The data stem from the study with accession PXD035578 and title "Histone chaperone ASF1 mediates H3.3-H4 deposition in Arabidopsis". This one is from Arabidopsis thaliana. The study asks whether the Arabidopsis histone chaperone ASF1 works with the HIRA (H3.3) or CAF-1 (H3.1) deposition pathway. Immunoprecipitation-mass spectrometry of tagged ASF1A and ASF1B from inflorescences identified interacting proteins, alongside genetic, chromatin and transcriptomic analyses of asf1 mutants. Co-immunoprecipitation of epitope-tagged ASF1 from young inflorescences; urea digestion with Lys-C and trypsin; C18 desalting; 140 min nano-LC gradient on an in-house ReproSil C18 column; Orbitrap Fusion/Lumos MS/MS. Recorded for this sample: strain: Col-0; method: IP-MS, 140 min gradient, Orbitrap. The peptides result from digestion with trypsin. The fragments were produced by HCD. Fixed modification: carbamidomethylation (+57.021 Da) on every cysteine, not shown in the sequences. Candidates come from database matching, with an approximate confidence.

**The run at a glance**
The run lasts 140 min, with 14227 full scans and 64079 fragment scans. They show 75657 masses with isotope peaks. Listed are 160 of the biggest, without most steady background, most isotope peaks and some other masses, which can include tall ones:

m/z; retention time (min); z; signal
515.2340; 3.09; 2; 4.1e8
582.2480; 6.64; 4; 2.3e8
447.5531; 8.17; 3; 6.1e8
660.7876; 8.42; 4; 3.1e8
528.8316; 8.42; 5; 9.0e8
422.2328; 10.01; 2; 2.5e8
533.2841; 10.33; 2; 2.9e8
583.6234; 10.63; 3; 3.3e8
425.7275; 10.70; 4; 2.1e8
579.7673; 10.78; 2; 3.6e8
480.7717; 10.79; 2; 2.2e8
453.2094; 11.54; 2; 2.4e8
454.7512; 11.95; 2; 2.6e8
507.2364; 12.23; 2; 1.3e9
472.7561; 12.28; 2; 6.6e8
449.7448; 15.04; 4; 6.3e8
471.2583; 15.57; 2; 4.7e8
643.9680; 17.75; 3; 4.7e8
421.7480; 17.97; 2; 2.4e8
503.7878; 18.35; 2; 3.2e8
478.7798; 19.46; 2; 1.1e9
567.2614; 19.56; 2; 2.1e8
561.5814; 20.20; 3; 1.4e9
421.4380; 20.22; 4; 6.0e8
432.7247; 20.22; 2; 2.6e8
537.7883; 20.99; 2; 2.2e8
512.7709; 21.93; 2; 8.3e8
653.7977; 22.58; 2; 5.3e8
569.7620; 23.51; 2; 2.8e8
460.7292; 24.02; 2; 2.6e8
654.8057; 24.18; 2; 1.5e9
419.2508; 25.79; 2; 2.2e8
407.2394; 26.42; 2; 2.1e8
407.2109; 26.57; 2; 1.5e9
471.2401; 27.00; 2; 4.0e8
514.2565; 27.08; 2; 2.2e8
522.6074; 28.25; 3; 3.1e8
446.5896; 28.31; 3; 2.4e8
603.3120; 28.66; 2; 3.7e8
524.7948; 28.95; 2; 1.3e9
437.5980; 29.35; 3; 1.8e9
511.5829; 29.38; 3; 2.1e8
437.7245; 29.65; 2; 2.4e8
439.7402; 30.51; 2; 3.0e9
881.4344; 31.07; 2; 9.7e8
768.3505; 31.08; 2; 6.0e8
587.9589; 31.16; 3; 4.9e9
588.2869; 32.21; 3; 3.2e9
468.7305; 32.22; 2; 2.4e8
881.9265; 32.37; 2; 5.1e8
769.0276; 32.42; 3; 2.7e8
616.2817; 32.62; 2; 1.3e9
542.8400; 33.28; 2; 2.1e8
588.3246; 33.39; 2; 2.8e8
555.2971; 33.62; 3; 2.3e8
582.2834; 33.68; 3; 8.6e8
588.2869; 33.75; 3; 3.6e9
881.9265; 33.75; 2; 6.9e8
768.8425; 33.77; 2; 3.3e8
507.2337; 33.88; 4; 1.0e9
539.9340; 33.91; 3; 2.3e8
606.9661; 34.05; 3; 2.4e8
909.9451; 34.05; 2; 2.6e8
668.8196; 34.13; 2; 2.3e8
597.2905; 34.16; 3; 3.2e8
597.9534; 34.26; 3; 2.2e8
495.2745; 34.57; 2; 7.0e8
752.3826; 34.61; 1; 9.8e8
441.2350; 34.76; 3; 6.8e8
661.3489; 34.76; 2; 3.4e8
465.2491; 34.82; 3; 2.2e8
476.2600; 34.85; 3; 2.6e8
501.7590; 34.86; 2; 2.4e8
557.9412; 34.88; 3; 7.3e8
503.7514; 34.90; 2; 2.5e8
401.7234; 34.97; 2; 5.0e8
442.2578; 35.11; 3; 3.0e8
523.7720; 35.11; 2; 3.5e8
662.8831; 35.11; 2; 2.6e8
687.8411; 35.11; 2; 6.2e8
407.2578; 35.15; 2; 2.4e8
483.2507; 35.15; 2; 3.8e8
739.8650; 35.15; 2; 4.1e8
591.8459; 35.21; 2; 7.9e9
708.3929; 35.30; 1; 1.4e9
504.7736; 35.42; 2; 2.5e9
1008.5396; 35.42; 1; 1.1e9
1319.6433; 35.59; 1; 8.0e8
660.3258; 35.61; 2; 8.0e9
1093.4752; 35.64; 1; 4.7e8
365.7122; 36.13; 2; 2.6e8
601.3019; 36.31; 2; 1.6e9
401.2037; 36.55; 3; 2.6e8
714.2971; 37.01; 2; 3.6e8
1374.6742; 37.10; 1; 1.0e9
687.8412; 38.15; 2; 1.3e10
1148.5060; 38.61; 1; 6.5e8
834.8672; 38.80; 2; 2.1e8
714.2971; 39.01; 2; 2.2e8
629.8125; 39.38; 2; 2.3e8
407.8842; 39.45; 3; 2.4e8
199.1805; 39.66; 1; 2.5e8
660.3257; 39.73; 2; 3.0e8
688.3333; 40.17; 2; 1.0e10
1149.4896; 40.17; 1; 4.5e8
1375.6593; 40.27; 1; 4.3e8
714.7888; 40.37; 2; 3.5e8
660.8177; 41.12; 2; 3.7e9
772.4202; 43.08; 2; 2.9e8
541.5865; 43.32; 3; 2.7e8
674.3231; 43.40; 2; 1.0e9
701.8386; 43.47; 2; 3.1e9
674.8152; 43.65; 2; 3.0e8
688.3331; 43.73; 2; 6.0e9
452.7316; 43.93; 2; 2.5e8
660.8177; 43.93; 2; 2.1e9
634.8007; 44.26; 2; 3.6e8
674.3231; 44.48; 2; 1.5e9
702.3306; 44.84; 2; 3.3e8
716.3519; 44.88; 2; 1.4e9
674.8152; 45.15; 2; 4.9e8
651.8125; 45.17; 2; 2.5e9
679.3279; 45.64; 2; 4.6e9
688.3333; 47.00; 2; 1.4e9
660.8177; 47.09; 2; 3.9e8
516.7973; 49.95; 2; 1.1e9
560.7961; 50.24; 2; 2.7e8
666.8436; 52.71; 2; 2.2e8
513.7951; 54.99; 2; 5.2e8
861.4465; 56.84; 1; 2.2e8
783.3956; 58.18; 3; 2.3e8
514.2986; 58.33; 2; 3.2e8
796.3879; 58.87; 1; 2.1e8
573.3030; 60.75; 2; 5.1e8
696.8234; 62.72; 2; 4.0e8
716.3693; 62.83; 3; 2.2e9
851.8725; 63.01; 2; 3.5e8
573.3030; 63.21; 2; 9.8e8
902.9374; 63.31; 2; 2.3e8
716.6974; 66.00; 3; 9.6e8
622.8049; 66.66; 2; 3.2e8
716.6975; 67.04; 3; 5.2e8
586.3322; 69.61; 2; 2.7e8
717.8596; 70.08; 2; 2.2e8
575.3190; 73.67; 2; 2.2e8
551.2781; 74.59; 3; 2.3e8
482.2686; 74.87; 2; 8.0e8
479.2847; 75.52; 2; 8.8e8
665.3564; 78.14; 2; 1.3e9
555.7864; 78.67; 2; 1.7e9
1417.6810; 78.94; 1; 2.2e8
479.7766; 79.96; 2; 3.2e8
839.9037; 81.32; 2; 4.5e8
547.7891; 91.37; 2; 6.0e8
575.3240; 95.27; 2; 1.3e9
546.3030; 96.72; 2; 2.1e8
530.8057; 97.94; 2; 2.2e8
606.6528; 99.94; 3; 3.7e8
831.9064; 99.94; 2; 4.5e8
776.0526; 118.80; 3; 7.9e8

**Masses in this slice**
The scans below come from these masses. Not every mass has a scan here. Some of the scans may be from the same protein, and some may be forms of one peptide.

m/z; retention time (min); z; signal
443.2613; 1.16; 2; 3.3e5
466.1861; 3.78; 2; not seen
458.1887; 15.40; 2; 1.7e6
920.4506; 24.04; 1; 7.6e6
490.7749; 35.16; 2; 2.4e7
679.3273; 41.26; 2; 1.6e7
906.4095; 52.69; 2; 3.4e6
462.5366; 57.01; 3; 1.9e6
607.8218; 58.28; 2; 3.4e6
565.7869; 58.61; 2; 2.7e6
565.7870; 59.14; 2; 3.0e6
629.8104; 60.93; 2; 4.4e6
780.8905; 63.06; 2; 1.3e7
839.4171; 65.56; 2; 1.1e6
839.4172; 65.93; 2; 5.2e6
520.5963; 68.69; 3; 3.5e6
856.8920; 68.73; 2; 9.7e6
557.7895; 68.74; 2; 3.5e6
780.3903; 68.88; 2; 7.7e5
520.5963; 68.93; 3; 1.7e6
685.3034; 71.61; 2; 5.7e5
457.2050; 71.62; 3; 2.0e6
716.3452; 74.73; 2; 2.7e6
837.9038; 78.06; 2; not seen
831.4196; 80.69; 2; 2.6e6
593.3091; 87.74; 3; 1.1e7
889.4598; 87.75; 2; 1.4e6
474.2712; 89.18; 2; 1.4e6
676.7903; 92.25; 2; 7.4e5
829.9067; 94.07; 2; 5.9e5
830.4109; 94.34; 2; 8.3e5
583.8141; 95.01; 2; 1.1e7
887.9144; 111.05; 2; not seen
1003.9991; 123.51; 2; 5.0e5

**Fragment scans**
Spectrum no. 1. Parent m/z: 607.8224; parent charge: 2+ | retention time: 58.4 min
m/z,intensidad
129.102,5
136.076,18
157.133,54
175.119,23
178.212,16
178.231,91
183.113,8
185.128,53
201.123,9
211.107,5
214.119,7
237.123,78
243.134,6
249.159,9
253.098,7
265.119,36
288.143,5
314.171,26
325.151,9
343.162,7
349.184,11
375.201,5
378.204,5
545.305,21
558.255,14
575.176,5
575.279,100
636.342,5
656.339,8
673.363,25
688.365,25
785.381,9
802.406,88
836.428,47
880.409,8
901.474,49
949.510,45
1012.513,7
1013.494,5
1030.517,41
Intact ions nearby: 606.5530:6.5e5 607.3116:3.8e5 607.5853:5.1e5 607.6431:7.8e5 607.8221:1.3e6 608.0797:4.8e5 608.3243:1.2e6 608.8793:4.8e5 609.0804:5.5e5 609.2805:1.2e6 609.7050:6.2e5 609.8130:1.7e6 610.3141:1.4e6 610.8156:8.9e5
Sequence: ALEVNLPESSR
Confidence in the match: secure
From: Calcineurin-binding protein 1 (CABIN1, F4JV59)
Assigned peaks:
- a2, 157.133
- y1, 175.119
- b2, 185.128
- internal-VN, 214.119
- internal-LE, 243.134
- y5^2, 288.143
- b3, 314.171
- internal-EVN-H2O, 325.151
- internal-EVN, 343.162
- y3, 349.184
- y5-NH3, 558.255
- y5, 575.279
- y6, 688.365
- y7-NH3, 785.381
- y7, 802.406
- y8, 901.474
- y9-H2O, 1012.513
- y9-NH3, 1013.494
- y9, 1030.517

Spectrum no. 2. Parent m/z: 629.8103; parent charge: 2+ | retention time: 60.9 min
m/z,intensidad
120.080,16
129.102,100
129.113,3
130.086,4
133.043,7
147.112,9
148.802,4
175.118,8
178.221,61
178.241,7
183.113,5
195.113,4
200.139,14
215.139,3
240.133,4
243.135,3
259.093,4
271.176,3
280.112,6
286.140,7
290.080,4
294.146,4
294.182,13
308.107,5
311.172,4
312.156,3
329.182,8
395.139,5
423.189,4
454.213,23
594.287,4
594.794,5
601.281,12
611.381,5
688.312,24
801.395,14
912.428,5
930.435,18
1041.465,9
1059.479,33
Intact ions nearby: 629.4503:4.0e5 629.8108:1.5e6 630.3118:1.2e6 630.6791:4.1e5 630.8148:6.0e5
Sequence: AKEELSFCFK
Confidence in the match: secure
From: Calcineurin-binding protein 1 (CABIN1, F4JV59)
Assigned peaks:
- imm F, 120.080
- y1-H2O, 129.102
- y1-NH3, 130.086
- imm C(cam), 133.043
- y1, 147.112
- b2-NH3, 183.113
- b2, 200.139
- internal-EL-CO, 215.139
- internal-EL, 243.135
- internal-EE, 259.093
- internal-FC-CO, 280.112
- y2, 294.182
- internal-FC, 308.107
- b3-H2O, 311.172
- b3-NH3, 312.156
- b3, 329.182
- internal-SFC, 395.139
- y3, 454.213
- y9^2, 594.287
- y9^2+i, 594.794
- y4, 601.281
- y5, 688.312
- y6, 801.395
- y7-H2O, 912.428
- y7, 930.435
- y8-H2O, 1041.465
- y8, 1059.479

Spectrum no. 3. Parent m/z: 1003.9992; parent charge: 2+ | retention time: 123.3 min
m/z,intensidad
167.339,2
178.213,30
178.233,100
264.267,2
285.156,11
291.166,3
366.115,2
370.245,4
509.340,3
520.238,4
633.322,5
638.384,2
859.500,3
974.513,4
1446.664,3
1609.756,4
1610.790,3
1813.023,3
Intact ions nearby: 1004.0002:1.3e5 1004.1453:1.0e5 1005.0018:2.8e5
Sequence: LGNIYDEEVDLLLNDGSK
Confidence in the match: probable
From: Calcineurin-binding protein 1 (CABIN1, F4JV59)
Assigned peaks:
- b3, 285.156
- y3, 291.166
- y5, 520.238
- y6, 633.322
- y8, 859.500
- y9, 974.513
- y14, 1609.756

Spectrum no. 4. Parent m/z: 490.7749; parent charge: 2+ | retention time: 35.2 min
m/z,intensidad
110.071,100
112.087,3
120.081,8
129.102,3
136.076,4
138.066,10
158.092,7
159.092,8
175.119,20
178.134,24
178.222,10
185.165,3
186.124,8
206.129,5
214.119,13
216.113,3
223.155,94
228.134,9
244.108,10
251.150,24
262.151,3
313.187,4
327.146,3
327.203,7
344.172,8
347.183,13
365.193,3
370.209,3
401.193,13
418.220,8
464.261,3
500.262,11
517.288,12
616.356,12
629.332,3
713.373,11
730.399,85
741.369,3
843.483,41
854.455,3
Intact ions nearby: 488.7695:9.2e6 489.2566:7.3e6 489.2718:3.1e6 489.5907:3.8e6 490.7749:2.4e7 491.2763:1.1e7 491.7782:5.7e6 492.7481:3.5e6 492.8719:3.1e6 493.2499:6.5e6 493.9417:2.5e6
Sequence: HINVVGWR
Confidence in the match: secure
From: Calcineurin-binding protein 1 (CABIN1, F4JV59)
Assigned peaks:
- imm H, 110.071
- imm R-NH3, 112.087
- y1-NH3, 158.092
- imm W, 159.092
- y1, 175.119
- internal-NV-CO, 186.124
- internal-NV, 214.119
- internal-GW-CO, 216.113
- a2, 223.155
- internal-IN, 228.134
- internal-GW, 244.108
- b2, 251.150
- internal-NVV, 313.187
- internal-INV, 327.203
- y2-NH3, 344.172
- b3-H2O, 347.183
- b3, 365.193
- internal-NVVG, 370.209
- y3-NH3, 401.193
- y3, 418.220
- b4, 464.261
- y4-NH3, 500.262
- y4, 517.288
- y5, 616.356
- y6-NH3, 713.373
- y6, 730.399
- y7, 843.483

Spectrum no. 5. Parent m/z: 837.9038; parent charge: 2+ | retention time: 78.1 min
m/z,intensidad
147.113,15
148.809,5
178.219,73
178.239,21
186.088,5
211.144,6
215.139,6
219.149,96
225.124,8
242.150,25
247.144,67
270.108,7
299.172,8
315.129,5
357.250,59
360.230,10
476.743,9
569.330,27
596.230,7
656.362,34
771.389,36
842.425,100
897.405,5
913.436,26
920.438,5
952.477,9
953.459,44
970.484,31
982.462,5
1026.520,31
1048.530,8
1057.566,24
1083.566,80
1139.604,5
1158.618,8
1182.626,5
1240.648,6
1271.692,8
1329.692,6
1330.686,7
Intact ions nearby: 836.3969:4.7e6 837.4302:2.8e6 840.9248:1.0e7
Sequence: DTAM[+15.9949]TIIGTTTFGSSR
Confidence in the match: probable
From: Calcineurin-binding protein 1 (CABIN1, F4JV59)
Assigned peaks:
- b3-H2O, 270.108
- y15-H2O^2, 771.389
- y9, 913.436
- b9, 920.438
- y10, 1026.520
- y11, 1139.604
- y12, 1240.648

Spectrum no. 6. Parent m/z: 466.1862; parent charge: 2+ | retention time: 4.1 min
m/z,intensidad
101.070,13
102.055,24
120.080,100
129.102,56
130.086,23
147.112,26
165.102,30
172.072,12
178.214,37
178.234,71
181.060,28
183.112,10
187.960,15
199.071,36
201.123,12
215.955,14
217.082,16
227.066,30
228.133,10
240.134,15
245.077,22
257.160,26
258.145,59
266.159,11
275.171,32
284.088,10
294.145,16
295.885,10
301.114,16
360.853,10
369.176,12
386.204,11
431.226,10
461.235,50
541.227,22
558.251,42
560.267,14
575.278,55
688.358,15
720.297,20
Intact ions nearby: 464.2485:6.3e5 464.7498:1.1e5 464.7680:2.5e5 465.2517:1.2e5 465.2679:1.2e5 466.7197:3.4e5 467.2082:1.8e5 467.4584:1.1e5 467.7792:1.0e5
Sequence: FCENSM[+15.9949]K
Confidence in the match: outside chance
From: Calcineurin-binding protein 1 (CABIN1, F4JV59), if the peptide is right
Assigned peaks:
- imm E, 102.055
- imm F, 120.080
- y1-H2O, 129.102
- y1-NH3, 130.086
- y1, 147.112
- y2, 294.145
- y4-CH4SO, 431.226
- y5-CH4SO, 560.267
- y6-CH4SO, 720.297

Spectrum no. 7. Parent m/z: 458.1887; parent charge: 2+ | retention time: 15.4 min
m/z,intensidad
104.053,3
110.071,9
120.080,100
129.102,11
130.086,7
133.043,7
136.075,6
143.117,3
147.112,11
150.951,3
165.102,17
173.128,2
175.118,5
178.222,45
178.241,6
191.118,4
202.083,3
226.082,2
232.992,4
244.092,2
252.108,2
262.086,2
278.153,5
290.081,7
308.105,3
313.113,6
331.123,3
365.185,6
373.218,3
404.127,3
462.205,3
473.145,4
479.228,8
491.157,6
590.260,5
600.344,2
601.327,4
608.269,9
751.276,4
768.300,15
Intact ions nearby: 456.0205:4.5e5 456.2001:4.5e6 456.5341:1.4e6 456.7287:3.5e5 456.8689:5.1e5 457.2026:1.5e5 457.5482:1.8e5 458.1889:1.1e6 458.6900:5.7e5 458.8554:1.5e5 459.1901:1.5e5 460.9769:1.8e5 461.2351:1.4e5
Sequence: FCENSMK
Confidence in the match: secure
From: Calcineurin-binding protein 1 (CABIN1, F4JV59)
Assigned peaks:
- imm M, 104.053
- imm F, 120.080
- y1-H2O, 129.102
- y1-NH3, 130.086
- imm C(cam), 133.043
- y1, 147.112
- internal-NS, 202.083
- internal-EN-H2O, 226.082
- internal-EN, 244.092
- internal-CE-CO, 262.086
- y2, 278.153
- internal-CE, 290.081
- b2, 308.105
- internal-ENS-H2O, 313.113
- internal-ENS, 331.123
- y3, 365.185
- y4-NH3, 462.205
- y4, 479.228
- internal-CENS, 491.157
- y5-H2O, 590.260
- y5, 608.269
- y6-NH3, 751.276
- y6, 768.300

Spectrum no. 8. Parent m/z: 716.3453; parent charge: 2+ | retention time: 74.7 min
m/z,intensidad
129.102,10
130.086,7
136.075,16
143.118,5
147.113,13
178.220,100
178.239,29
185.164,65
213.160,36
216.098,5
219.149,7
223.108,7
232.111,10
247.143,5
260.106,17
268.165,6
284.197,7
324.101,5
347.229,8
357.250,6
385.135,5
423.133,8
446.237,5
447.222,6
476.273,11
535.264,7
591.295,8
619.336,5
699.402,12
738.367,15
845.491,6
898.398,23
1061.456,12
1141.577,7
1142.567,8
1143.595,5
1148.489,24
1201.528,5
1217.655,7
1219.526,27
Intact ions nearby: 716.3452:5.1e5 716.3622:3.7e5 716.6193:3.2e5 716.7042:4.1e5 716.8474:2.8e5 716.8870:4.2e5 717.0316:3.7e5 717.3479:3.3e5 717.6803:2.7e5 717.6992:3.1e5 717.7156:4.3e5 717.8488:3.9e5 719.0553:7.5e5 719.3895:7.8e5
Sequence: VLASYCFDESIK
Confidence in the match: secure
From: Calcineurin-binding protein 1 (CABIN1, F4JV59)
Assigned peaks:
- y1-H2O, 129.102
- y1-NH3, 130.086
- imm Y, 136.075
- y1, 147.113
- a2, 185.164
- b2, 213.160
- b3, 284.197
- internal-YC, 324.101
- y3, 347.229
- internal-CFD, 423.133
- y4, 476.273
- y5, 591.295
- y6, 738.367
- y7, 898.398
- y8, 1061.456
- y9, 1148.489
- y10-H2O, 1201.528
- y10, 1219.526

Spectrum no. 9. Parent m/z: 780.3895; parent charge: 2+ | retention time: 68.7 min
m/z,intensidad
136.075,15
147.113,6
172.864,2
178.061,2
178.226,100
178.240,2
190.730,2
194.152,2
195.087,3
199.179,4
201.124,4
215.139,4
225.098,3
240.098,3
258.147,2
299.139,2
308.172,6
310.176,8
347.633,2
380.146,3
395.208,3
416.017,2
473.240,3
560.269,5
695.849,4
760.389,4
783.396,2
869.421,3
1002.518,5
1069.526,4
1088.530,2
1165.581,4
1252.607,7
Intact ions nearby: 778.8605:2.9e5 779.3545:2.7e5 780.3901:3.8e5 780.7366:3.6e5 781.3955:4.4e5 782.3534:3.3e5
Sequence: LGHSYEISLSYYK
Confidence in the match: secure
From: Calcineurin-binding protein 1 (CABIN1, F4JV59)
Assigned peaks:
- imm Y, 136.075
- y1, 147.113
- b3, 308.172
- y2, 310.176
- internal-SYE, 380.146
- b4, 395.208
- y3, 473.240
- y4, 560.269
- y6, 760.389
- b8-H2O, 869.421
- y8, 1002.518
- b10-H2O, 1069.526
- y9, 1165.581
- y10, 1252.607

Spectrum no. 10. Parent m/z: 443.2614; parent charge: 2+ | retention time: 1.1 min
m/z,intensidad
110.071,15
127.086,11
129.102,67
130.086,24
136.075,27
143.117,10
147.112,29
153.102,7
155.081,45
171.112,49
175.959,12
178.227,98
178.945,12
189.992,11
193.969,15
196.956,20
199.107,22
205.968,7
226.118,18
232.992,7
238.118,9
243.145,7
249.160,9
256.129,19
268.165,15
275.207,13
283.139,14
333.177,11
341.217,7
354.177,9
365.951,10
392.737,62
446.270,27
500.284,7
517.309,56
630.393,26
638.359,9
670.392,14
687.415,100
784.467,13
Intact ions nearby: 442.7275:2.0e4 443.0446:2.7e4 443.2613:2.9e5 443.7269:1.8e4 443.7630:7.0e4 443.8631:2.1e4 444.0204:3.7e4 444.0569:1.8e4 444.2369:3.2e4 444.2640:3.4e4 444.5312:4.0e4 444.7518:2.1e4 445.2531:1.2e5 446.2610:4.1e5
Sequence: TPGLAGNKK
Confidence in the match: secure
From: Calcineurin-binding protein 1 (CABIN1, F4JV59)
Assigned peaks:
- internal-PG-CO, 127.086
- y1-H2O, 129.102
- y1-NH3, 130.086
- y1, 147.112
- internal-PG, 155.081
- a2, 171.112
- b2, 199.107
- b3-H2O, 238.118
- internal-NK, 243.145
- b3, 256.129
- internal-PGL, 268.165
- y2, 275.207
- y8^2, 392.737
- y4, 446.270
- y5-NH3, 500.284
- y5, 517.309
- y6, 630.393
- y7-NH3, 670.392
- y7, 687.415
- y8, 784.467

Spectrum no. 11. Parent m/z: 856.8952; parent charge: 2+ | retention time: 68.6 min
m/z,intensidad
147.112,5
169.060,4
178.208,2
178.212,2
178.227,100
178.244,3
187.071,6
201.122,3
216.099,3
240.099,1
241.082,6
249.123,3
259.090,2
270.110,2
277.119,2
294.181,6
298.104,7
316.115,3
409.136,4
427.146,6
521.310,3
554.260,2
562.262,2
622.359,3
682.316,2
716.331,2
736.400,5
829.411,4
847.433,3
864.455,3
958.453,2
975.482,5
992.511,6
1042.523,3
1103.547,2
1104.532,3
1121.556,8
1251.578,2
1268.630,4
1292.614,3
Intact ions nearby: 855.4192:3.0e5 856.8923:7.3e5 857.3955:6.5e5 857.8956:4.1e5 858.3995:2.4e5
Sequence: EGEEFEQQNTNLFK
Confidence in the match: secure
From: Calcineurin-binding protein 1 (CABIN1, F4JV59)
Assigned peaks:
- y1, 147.112
- b2-H2O, 169.060
- b2, 187.071
- y2, 294.181
- b3-H2O, 298.104
- b3, 316.115
- b4-H2O, 427.146
- y4, 521.310
- y5, 622.359
- y6, 736.400
- y7-NH3, 847.433
- y7, 864.455
- y8-NH3, 975.482
- y8, 992.511
- y9-H2O, 1103.547
- y9-NH3, 1104.532
- y9, 1121.556
- y10, 1268.630

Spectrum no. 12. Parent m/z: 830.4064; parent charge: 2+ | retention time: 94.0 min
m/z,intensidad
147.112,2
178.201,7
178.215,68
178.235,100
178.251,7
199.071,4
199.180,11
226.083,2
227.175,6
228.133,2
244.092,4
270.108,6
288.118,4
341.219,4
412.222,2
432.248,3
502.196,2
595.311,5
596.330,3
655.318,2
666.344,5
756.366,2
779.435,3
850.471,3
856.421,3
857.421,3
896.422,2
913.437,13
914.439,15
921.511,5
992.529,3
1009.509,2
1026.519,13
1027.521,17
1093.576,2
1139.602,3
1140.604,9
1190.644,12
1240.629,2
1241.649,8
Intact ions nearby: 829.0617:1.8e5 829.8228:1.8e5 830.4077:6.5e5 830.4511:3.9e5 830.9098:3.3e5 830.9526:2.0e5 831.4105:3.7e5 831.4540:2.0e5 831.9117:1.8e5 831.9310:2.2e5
Sequence: DTAMTIIGTTTFGSSR picked at isotope +1
Confidence in the match: probable
From: Calcineurin-binding protein 1 (CABIN1, F4JV59)
Assigned peaks:
- b2-H2O, 199.071
- b3-H2O, 270.108
- b3, 288.118
- b5-H2O, 502.196
- y8, 856.421
- y8+i, 857.421
- y9, 913.437
- y9+i, 914.439
- y10, 1026.519
- y10+i, 1027.521
- y11, 1139.602
- y11+i, 1140.604

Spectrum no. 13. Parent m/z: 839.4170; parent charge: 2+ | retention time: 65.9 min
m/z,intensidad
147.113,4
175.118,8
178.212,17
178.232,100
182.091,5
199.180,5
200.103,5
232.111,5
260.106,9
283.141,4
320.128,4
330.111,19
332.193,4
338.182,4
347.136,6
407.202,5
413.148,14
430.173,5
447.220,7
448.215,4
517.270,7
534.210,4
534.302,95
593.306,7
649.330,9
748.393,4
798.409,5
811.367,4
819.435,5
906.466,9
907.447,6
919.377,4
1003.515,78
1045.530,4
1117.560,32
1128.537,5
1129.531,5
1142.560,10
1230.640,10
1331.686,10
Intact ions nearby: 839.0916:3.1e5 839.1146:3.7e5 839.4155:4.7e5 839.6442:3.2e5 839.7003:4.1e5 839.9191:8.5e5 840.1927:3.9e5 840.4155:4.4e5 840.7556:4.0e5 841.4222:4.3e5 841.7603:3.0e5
Sequence: QAM[+15.9949]TLNPSAVDPVYR
Confidence in the match: secure
From: Calcineurin-binding protein 1 (CABIN1, F4JV59)
Assigned peaks:
- y1, 175.118
- b2-H2O, 182.091
- b2, 200.103
- b3-CH4SO, 283.141
- internal-AM[+15.9949]T, 320.128
- b3-NH3, 330.111
- y2, 338.182
- b3, 347.136
- b4-H2O, 430.173
- y4-NH3, 517.270
- y4, 534.302
- y5, 649.330
- y6, 748.393
- y7, 819.435
- y8, 906.466
- y9, 1003.515
- y10, 1117.560
- y11, 1230.640
- y12, 1331.686

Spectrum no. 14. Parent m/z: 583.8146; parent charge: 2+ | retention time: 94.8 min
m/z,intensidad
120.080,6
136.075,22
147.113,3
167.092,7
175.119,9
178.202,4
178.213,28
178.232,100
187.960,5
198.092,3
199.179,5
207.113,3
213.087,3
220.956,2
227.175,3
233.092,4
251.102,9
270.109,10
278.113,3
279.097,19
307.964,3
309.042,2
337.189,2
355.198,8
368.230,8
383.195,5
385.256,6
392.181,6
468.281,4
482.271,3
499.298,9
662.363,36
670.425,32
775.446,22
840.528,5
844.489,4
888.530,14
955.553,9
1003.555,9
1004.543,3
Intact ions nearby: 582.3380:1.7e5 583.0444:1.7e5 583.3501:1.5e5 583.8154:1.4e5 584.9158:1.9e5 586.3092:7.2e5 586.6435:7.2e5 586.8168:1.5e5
Sequence: YDLLYNPLR
Confidence in the match: secure
From: Calcineurin-binding protein 1 (CABIN1, F4JV59)
Assigned peaks:
- imm Y, 136.075
- y1, 175.119
- a2, 251.102
- b2, 279.097
- y3-NH3, 368.230
- y3, 385.256
- b3, 392.181
- y4-NH3, 482.271
- y4, 499.298
- y5, 662.363
- y6, 775.446
- y7, 888.530
- y8, 1003.555

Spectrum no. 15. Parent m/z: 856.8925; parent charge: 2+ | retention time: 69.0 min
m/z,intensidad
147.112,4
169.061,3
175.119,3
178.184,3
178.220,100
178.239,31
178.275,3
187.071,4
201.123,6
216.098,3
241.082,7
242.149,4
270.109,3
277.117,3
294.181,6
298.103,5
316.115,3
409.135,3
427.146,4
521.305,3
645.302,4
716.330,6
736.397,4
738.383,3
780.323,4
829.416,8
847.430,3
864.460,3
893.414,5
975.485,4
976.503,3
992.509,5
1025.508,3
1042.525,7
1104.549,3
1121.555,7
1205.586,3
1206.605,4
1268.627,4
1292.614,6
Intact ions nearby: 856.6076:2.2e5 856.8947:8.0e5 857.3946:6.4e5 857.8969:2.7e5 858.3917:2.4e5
Same precursor as scan 11 and at about the same time. Recurring here: scan 11's y1, y2, y4, y6, y7, y8, y9 and y10.
Sequence: EGEEFEQQNTNLFK
Confidence in the match: secure
From: Calcineurin-binding protein 1 (CABIN1, F4JV59)
Assigned peaks:
- y1, 147.112
- b2-H2O, 169.061
- b2, 187.071
- y2, 294.181
- b3-H2O, 298.103
- b3, 316.115
- b4-H2O, 427.146
- y4, 521.305
- y6, 736.397
- y7-NH3, 847.430
- y7, 864.460
- y8-NH3, 975.485
- y8, 992.509
- y9, 1121.555
- y10, 1268.627

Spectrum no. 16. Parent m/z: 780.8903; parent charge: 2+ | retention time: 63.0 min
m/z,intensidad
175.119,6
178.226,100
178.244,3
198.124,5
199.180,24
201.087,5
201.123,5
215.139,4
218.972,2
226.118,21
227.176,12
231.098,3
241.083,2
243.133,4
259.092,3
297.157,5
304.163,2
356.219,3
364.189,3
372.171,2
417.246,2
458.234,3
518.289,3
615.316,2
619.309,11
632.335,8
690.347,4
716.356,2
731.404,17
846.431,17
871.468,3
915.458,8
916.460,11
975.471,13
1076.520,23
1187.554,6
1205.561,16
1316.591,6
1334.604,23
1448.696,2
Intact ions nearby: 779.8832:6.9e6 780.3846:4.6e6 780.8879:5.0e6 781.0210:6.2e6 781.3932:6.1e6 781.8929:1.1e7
Sequence: LLEETEDVNTLER
Confidence in the match: secure
From: Calcineurin-binding protein 1 (CABIN1, F4JV59)
Assigned peaks:
- y1, 175.119
- a2, 199.180
- internal-TL, 215.139
- b2, 227.176
- internal-ET, 231.098
- internal-EE-H2O, 241.083
- internal-LE, 243.133
- internal-EE, 259.092
- y2, 304.163
- b3, 356.219
- y3, 417.246
- y4, 518.289
- y5-NH3, 615.316
- y5, 632.335
- y6, 731.404
- y7, 846.431
- y8, 975.471
- y9, 1076.520
- y10-H2O, 1187.554
- y10, 1205.561
- y11-H2O, 1316.591
- y11, 1334.604

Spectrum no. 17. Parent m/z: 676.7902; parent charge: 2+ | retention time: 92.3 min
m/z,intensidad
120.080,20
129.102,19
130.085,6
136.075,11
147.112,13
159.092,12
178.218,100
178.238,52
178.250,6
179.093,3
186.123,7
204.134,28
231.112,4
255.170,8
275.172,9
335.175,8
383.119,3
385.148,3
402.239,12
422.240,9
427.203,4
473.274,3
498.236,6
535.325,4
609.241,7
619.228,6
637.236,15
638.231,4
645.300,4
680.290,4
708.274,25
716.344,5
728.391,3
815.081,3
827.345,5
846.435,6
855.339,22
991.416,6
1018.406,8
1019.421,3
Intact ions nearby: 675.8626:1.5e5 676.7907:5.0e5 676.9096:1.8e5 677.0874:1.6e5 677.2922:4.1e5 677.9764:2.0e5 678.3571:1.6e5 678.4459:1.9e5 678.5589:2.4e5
Sequence: [-17.0265]-QDWSHAFYMGK
Confidence in the match: secure
From: Calcineurin-binding protein 1 (CABIN1, F4JV59)
Assigned peaks:
- imm F, 120.080
- y1-H2O, 129.102
- y1-NH3, 130.085
- imm Y, 136.075
- y1, 147.112
- imm W, 159.092
- y2-H2O, 186.123
- y2, 204.134
- y3, 335.175
- a3, 385.148
- y7^2, 427.203
- y4, 498.236
- a5, 609.241
- b5-H2O, 619.228
- b5, 637.236
- y5, 645.300
- b6, 708.274
- y6, 716.344
- a7, 827.345
- b7, 855.339
- b8, 1018.406

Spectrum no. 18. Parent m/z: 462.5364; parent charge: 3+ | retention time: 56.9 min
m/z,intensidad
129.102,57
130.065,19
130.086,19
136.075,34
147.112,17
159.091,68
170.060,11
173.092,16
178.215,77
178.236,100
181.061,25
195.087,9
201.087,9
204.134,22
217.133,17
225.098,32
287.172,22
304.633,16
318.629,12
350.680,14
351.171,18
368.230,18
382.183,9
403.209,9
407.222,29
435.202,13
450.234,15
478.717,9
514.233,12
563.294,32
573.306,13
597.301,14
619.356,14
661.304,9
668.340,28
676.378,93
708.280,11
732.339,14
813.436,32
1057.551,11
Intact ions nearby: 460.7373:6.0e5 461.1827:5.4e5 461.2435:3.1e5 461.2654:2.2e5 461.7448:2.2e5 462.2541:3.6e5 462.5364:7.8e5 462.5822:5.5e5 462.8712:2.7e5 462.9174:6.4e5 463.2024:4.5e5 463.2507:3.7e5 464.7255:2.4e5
Sequence: QDWSHAFYM[+15.9949]GK
Confidence in the match: secure
From: Calcineurin-binding protein 1 (CABIN1, F4JV59)
Assigned peaks:
- y1-H2O, 129.102
- y1-NH3, 130.086
- imm Y, 136.075
- y1, 147.112
- imm W, 159.091
- y2, 204.134
- y3-CH4SO, 287.172
- b5-H2O^2, 318.629
- y3, 351.171
- y7^2, 435.202
- y4-CH4SO, 450.234
- y8^2, 478.717
- y4, 514.233
- y5-CH4SO, 597.301
- y5, 661.304
- y6-CH4SO, 668.340
- b6-NH3, 708.280
- y6, 732.339

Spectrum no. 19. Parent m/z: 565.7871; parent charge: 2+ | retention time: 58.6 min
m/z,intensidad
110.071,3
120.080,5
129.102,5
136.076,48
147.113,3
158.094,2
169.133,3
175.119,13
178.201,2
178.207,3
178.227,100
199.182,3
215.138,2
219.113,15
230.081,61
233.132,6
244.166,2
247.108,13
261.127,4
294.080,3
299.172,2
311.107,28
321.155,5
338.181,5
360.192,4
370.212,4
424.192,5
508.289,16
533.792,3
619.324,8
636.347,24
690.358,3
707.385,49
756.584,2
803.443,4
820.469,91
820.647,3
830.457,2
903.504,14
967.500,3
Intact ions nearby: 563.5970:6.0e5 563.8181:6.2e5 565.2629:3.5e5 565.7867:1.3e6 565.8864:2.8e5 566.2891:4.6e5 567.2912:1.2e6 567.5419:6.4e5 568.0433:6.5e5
Sequence: YM[+15.9949]LAQGLYR
Confidence in the match: secure
From: Calcineurin-binding protein 1 (CABIN1, F4JV59)
Assigned peaks:
- imm Y, 136.076
- y1-NH3, 158.094
- y1, 175.119
- internal-M[+15.9949]L-CO, 233.132
- b2-CH4SO, 247.108
- internal-M[+15.9949]L, 261.127
- internal-QGL, 299.172
- b2, 311.107
- y2-NH3, 321.155
- y2, 338.181
- b3-CH4SO, 360.192
- internal-LAQG, 370.212
- b3, 424.192
- y4, 508.289
- precursor-CH4SO^2, 533.792
- y5-NH3, 619.324
- y5, 636.347
- y6-NH3, 690.358
- y6, 707.385
- y7-NH3, 803.443
- y7, 820.469
- y8-CH4SO, 903.504
- y8, 967.500

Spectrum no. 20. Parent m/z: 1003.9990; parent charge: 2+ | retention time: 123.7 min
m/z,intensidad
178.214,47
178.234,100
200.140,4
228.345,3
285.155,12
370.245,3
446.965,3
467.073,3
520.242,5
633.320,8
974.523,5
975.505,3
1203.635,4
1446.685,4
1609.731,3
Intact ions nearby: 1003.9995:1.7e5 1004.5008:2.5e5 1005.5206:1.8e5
The same precursor as scan 3 and at about the same time. The peaks in common include scan 3's b3, y5, y6, y9 and y14.
Sequence: LGNIYDEEVDLLLNDGSK
Confidence in the match: probable
From: Calcineurin-binding protein 1 (CABIN1, F4JV59)
Assigned peaks:
- b3, 285.155
- y5, 520.242
- y6, 633.320
- y9, 974.523
- y13, 1446.685
- y14, 1609.731

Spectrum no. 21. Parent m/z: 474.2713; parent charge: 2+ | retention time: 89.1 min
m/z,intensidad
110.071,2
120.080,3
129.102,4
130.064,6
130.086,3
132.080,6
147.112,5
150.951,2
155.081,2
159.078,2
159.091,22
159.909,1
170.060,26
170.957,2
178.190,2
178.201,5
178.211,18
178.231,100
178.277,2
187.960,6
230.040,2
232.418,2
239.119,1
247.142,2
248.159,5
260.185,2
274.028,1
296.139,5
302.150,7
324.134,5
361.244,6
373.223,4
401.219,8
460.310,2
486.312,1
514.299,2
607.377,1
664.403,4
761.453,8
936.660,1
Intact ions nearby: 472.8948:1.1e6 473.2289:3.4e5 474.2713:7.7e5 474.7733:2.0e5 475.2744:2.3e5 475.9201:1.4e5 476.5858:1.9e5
Sequence: WPGFVLTK
Confidence in the match: secure
From: Calcineurin-binding protein 1 (CABIN1, F4JV59)
Assigned peaks:
- imm F, 120.080
- y1-H2O, 129.102
- y1-NH3, 130.086
- y1, 147.112
- imm W, 159.091
- y2, 248.159
- internal-PGF, 302.150
- y3, 361.244
- internal-PGFV, 401.219
- y4, 460.310
- internal-PGFVL, 514.299
- y5, 607.377
- y6, 664.403
- y7, 761.453

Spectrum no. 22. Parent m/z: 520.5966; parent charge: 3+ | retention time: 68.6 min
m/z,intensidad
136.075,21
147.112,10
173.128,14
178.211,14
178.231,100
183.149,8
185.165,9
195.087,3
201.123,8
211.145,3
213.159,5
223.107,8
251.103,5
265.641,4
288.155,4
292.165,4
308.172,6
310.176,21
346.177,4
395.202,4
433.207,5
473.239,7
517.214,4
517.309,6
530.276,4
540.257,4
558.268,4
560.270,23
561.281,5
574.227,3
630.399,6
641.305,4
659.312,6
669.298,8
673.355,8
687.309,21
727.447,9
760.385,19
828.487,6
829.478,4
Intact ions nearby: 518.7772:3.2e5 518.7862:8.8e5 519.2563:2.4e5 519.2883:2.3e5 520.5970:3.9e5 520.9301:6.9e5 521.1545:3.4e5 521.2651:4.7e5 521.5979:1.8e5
Same neutral mass as scan 9, at another charge and at about the same time. The peaks in common include scan 9's b3, b4, y1, y2, y3, y4 and y6.
Sequence: LGHSYEISLSYYK
Confidence in the match: secure
From: Calcineurin-binding protein 1 (CABIN1, F4JV59)
Assigned peaks:
- imm Y, 136.075
- y1, 147.112
- internal-SLS, 288.155
- y2-H2O, 292.165
- b3, 308.172
- y2, 310.176
- b4, 395.202
- y3, 473.239
- b5-H2O, 540.257
- b5, 558.268
- y4, 560.270
- a6, 659.312
- b6-H2O, 669.298
- y5, 673.355
- b6, 687.309
- y6, 760.385

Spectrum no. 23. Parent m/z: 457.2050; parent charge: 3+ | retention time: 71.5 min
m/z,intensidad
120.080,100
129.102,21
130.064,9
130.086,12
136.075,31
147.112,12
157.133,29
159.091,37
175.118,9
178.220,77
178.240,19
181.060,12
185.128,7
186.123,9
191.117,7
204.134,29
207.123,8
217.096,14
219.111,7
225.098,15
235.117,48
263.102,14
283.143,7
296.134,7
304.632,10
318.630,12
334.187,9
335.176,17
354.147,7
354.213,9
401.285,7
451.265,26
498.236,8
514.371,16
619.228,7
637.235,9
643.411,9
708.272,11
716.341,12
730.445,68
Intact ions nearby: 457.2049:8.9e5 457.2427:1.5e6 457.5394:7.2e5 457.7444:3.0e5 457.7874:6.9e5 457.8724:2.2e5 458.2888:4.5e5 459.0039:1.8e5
Against scan 18, this peptide measures about 15.99 Da lighter. Shared peaks include that scan's y1 and y2. Shifted by that mass: that scan's y3 to 335.176, y4 to 498.236, y6 to 716.341.
Sequence: QDWSHAFYMGK
Confidence in the match: secure
From: Calcineurin-binding protein 1 (CABIN1, F4JV59)
Assigned peaks:
- imm F, 120.080
- y1-H2O, 129.102
- y1-NH3, 130.086
- imm Y, 136.075
- y1, 147.112
- imm W, 159.091
- y2-H2O, 186.123
- y2, 204.134
- internal-SHA, 296.134
- b5-H2O^2, 318.630
- y3, 335.176
- b6-H2O^2, 354.147
- y4, 498.236
- b5-NH3, 637.235
- b6-NH3, 708.272
- y6, 716.341

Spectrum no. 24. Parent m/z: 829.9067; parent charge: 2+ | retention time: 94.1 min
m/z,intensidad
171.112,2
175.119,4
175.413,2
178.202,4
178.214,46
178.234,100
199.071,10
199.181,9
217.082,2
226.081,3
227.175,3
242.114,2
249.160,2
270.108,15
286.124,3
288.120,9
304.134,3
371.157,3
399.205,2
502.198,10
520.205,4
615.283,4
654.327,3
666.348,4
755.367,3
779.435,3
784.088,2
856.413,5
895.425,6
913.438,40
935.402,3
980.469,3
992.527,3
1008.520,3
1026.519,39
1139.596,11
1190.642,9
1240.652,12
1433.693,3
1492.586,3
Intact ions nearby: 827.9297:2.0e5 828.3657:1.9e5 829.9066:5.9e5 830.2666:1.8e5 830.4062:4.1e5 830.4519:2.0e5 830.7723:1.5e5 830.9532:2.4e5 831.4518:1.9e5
Relative to scan 5, the neutral mass is about 15.99 Da lighter. The peaks in common include that scan's y9, y10, y11 and y12.
Sequence: DTAMTIIGTTTFGSSR
Confidence in the match: secure
From: Calcineurin-binding protein 1 (CABIN1, F4JV59)
Assigned peaks:
- internal-IG, 171.112
- y1, 175.119
- b2-H2O, 199.071
- internal-II-CO, 199.181
- b2, 217.082
- internal-II, 227.175
- b3-H2O, 270.108
- internal-TAM-H2O, 286.124
- b3, 288.120
- internal-TAM, 304.134
- b5-H2O, 502.198
- b5, 520.205
- b6-H2O, 615.283
- y6, 654.327
- y7, 755.367
- y8, 856.413
- y9-H2O, 895.425
- y9, 913.438
- y10-H2O, 1008.520
- y10, 1026.519
- y11, 1139.596
- y12, 1240.652

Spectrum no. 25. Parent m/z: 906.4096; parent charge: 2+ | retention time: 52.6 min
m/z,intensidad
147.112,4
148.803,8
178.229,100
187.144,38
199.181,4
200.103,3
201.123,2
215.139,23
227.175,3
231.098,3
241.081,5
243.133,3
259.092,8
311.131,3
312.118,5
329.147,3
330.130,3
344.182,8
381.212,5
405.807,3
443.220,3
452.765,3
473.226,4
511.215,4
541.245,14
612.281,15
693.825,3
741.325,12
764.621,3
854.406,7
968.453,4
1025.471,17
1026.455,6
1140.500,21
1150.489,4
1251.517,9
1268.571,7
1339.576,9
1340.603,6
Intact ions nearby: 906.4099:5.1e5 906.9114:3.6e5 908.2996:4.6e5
Sequence: TLEEAQDGNLEACYAK
Confidence in the match: secure
From: Calcineurin-binding protein 1 (CABIN1, F4JV59)
Assigned peaks:
- y1, 147.112
- a2, 187.144
- internal-AQ, 200.103
- y2-NH3, 201.123
- b2, 215.139
- internal-EE-CO, 231.098
- internal-EE-H2O, 241.081
- internal-LE, 243.133
- internal-EE, 259.092
- internal-EEA-H2O, 312.118
- internal-EAQ, 329.147
- internal-EEA, 330.130
- b3, 344.182
- y3, 381.212
- b4, 473.226
- y4, 541.245
- y5, 612.281
- y6, 741.325
- y7, 854.406
- y8, 968.453
- y9, 1025.471
- y10, 1140.500
- y11-NH3, 1251.517
- y11, 1268.571

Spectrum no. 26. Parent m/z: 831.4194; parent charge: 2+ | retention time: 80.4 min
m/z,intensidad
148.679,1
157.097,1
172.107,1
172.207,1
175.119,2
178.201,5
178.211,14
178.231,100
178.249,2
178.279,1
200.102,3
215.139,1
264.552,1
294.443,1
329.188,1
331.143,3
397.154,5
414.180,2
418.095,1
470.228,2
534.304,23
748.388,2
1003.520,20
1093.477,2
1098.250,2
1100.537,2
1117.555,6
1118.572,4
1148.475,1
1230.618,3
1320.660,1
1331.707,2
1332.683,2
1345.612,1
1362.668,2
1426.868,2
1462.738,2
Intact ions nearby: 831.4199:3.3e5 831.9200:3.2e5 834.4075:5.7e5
Against scan 13, this peptide measures about 16.00 Da lighter. The peaks in common include scan 13's b2, y1, y4, y6, y9, y10 and y12. Moved by the same mass: scan 13's b3 to 331.143.
Sequence: QAMTLNPSAVDPVYR
Confidence in the match: secure
From: Calcineurin-binding protein 1 (CABIN1, F4JV59)
Assigned peaks:
- a2, 172.107
- y1, 175.119
- b2, 200.102
- b3, 331.143
- b4-H2O, 414.180
- internal-PSAVD, 470.228
- y4, 534.304
- y6, 748.388
- y9, 1003.520
- y10-NH3, 1100.537
- y10, 1117.555
- y12, 1331.707
- y13, 1462.738

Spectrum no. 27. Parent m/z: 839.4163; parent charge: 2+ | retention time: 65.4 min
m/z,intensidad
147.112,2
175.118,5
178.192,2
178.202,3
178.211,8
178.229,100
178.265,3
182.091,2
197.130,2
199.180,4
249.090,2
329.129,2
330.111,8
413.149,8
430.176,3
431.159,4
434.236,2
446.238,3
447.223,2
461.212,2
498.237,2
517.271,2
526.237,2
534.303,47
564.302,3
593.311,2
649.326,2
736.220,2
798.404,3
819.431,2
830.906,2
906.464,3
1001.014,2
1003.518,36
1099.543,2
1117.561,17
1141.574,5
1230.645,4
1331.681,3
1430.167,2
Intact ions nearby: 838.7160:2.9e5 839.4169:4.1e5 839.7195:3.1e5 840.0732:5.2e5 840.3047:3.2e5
The same precursor as scan 13 and at about the same time. The peaks in common include that scan's y4, y5, y7, y8, y9, y10, y11 and y12.
Sequence: QAM[+15.9949]TLNPSAVDPVYR
Confidence in the match: secure
From: Calcineurin-binding protein 1 (CABIN1, F4JV59)
Assigned peaks:
- y1, 175.118
- b2-H2O, 182.091
- internal-PV, 197.130
- internal-M[+15.9949]T, 249.090
- b3-H2O, 329.129
- b3-NH3, 330.111
- b4-H2O, 430.176
- b4-NH3, 431.159
- y4-NH3, 517.271
- y4, 534.303
- y5, 649.326
- y7, 819.431
- precursor-NH3^2, 830.906
- y8, 906.464
- y9, 1003.518
- y10-H2O, 1099.543
- y10, 1117.561
- y11, 1230.645
- y12, 1331.681

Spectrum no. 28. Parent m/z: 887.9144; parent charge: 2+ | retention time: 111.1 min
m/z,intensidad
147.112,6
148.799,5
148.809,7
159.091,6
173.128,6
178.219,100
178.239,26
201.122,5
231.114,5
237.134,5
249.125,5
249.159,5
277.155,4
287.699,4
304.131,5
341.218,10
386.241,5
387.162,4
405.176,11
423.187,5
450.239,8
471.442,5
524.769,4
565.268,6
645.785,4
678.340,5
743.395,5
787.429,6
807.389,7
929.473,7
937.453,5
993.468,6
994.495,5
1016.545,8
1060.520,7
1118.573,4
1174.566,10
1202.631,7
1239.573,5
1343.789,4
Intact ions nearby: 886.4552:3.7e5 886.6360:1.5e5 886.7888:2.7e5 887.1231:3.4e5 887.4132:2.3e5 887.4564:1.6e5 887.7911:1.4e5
Sequence: SSFTINMWEIDGM[+15.9949]VK picked at isotope +1
Confidence in the match: secure
From: Calcineurin-binding protein 1 (CABIN1, F4JV59)
Assigned peaks:
- y1, 147.112
- imm W, 159.091
- b3-H2O, 304.131
- y4-CH4SO, 386.241
- b4-H2O, 405.176
- b4, 423.187
- y4, 450.239
- y5, 565.268
- y6, 678.340
- y7-CH4SO, 743.395
- y7, 807.389
- y8-CH4SO, 929.473
- y8, 993.468

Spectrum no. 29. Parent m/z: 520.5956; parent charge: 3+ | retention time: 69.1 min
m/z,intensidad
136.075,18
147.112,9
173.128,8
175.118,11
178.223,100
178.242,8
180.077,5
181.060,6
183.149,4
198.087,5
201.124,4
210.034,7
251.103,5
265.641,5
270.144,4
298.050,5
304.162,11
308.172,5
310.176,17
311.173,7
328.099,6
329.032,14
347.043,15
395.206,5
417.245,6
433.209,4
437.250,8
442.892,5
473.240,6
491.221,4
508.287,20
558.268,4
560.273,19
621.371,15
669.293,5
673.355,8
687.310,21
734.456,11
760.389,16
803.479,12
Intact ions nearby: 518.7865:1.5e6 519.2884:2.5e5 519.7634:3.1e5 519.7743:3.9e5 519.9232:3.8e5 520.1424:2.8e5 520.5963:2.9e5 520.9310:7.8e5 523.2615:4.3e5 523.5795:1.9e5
The same neutral mass as scan 9, in a different charge state and at about the same time. Recurring here: that scan's b3, b4, y1, y2, y3, y4 and y6.
Sequence: LGHSYEISLSYYK
Confidence in the match: secure
From: Calcineurin-binding protein 1 (CABIN1, F4JV59)
Assigned peaks:
- imm Y, 136.075
- y1, 147.112
- b3, 308.172
- y2, 310.176
- b4, 395.206
- y3, 473.240
- b5, 558.268
- y4, 560.273
- b6-H2O, 669.293
- y5, 673.355
- b6, 687.310
- y6, 760.389

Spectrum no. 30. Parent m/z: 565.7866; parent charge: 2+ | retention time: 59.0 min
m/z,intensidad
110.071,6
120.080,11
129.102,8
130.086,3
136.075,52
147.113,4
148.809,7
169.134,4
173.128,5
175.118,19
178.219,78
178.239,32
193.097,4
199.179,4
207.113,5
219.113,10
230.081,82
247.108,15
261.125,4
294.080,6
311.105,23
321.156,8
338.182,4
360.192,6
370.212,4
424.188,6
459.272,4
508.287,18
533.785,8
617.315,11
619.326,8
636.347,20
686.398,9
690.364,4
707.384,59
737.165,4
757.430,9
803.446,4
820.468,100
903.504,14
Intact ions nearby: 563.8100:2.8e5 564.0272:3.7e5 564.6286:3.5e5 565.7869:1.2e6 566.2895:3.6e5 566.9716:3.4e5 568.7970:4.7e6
Same precursor as scan 19 and at about the same time. The peaks in common include scan 19's b2, b3, y1, y2, y4, y5, y6 and y7.
Sequence: YM[+15.9949]LAQGLYR
Confidence in the match: secure
From: Calcineurin-binding protein 1 (CABIN1, F4JV59)
Assigned peaks:
- imm Y, 136.075
- y1, 175.118
- b2-CH4SO, 247.108
- internal-M[+15.9949]L, 261.125
- b2, 311.105
- y2-NH3, 321.156
- y2, 338.182
- b3-CH4SO, 360.192
- b3, 424.188
- y4, 508.287
- precursor-CH4SO^2, 533.785
- y5, 636.347
- y6, 707.384
- y7-NH3, 803.446
- y7, 820.468
- y8-CH4SO, 903.504

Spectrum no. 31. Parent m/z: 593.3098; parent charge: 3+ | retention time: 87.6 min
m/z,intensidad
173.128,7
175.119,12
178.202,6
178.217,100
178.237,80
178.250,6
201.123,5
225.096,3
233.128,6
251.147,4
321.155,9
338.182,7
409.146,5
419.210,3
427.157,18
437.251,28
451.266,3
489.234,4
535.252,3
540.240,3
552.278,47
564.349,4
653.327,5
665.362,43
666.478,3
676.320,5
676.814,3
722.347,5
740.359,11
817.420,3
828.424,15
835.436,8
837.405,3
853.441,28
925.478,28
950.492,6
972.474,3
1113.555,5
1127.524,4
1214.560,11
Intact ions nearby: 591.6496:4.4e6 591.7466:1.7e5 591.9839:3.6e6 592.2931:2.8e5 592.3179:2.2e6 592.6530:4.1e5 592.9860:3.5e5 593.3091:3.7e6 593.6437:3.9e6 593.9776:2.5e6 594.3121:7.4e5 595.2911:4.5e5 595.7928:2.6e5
Sequence: ISLLHSSDPYLDVYR
Confidence in the match: secure
From: Calcineurin-binding protein 1 (CABIN1, F4JV59)
Assigned peaks:
- a2, 173.128
- y1, 175.119
- b2, 201.123
- internal-HS, 225.096
- y2-NH3, 321.155
- y2, 338.182
- internal-HSSD, 427.157
- y3, 437.251
- internal-SLLH, 451.266
- internal-DPYL, 489.234
- y4-NH3, 535.252
- y4, 552.278
- b5, 564.349
- y5, 665.362
- y11^2, 676.320
- y6, 828.424
- b8-H2O, 835.436
- b8, 853.441
- y7, 925.478
- b9, 950.492
- b10, 1113.555
- y9, 1127.524
- y10, 1214.560

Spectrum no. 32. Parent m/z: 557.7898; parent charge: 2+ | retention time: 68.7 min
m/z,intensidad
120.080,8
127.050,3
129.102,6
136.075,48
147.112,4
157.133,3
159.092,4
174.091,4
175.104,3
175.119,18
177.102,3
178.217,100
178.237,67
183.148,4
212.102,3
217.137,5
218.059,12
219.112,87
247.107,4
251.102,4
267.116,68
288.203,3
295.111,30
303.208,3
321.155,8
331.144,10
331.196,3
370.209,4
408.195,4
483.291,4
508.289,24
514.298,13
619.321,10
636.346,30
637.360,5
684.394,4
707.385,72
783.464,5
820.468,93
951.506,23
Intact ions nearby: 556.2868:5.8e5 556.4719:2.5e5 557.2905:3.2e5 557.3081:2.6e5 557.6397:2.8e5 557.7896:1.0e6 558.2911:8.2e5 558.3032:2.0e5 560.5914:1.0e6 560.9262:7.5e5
Relative to scan 30, the neutral mass is about 15.99 Da lighter. The peaks in common include that scan's y1, y4, y5, y6 and y7. Shifted by that mass: that scan's b2 to 295.111, b3 to 408.195.
Sequence: YMLAQGLYR
Confidence in the match: secure
From: Calcineurin-binding protein 1 (CABIN1, F4JV59)
Assigned peaks:
- imm Y, 136.075
- y1, 175.119
- a2, 267.116
- b2, 295.111
- y2-NH3, 321.155
- internal-LAQG, 370.209
- b3, 408.195
- y4, 508.289
- y5-NH3, 619.321
- y5, 636.346
- y6, 707.385
- y7, 820.468
- y8, 951.506

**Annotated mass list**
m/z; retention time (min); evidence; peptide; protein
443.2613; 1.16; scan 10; TPGLAGNKK; CABIN1
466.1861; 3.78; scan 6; FCENSM[+15.9949]K (only a guess); CABIN1, if the peptide is right
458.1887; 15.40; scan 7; FCENSMK; CABIN1
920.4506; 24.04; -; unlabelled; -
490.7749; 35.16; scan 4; HINVVGWR; CABIN1
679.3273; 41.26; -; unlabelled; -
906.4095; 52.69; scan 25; TLEEAQDGNLEACYAK; CABIN1
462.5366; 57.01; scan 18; QDWSHAFYM[+15.9949]GK; CABIN1
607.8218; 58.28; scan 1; ALEVNLPESSR; CABIN1
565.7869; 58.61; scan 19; YM[+15.9949]LAQGLYR; CABIN1
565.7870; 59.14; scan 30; YM[+15.9949]LAQGLYR; CABIN1
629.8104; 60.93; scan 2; AKEELSFCFK; CABIN1
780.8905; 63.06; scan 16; LLEETEDVNTLER; CABIN1
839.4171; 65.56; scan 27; QAM[+15.9949]TLNPSAVDPVYR; CABIN1
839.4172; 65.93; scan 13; QAM[+15.9949]TLNPSAVDPVYR; CABIN1
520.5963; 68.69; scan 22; LGHSYEISLSYYK; CABIN1
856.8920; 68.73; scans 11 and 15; EGEEFEQQNTNLFK; CABIN1
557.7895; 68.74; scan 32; YMLAQGLYR; CABIN1
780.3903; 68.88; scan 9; LGHSYEISLSYYK; CABIN1
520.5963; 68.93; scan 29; LGHSYEISLSYYK; CABIN1
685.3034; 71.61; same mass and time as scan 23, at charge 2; QDWSHAFYMGK; CABIN1
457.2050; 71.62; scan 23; QDWSHAFYMGK; CABIN1
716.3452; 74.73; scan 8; VLASYCFDESIK; CABIN1
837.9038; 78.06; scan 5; DTAM[+15.9949]TIIGTTTFGSSR; CABIN1
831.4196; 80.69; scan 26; QAMTLNPSAVDPVYR; CABIN1
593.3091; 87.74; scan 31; ISLLHSSDPYLDVYR; CABIN1
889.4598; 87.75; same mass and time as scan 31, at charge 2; ISLLHSSDPYLDVYR; CABIN1
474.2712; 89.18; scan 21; WPGFVLTK; CABIN1
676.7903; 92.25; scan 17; [-17.0265]-QDWSHAFYMGK; CABIN1
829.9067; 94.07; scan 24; DTAMTIIGTTTFGSSR; CABIN1
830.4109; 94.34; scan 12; DTAMTIIGTTTFGSSR picked at isotope +1; CABIN1
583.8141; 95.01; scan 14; YDLLYNPLR; CABIN1
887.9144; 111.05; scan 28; SSFTINMWEIDGM[+15.9949]VK picked at isotope +1; CABIN1
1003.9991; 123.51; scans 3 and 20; LGNIYDEEVDLLLNDGSK; CABIN1

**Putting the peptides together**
- Scans 1, 2, 3, 4, 5, 7, 8, 9, 10, 11, 12, 13, 14, 15, 16, 17, 18, 19, 20, 21, 22, 23, 24, 25, 26, 27, 28, 29, 30, 31 and 32: 19 peptides of Calcineurin-binding protein 1 (CABIN1, F4JV59). These scans cover residues 1080-1094, 1112-1142, 1149-1174, 1245-1251, 1261-1271, 1276-1303, 1325-1368, 1407-1415, 1425-1434, 1438-1452, 1458-1477 and 1493-1505 of its 1863 residues. Scan 6 may belong here too.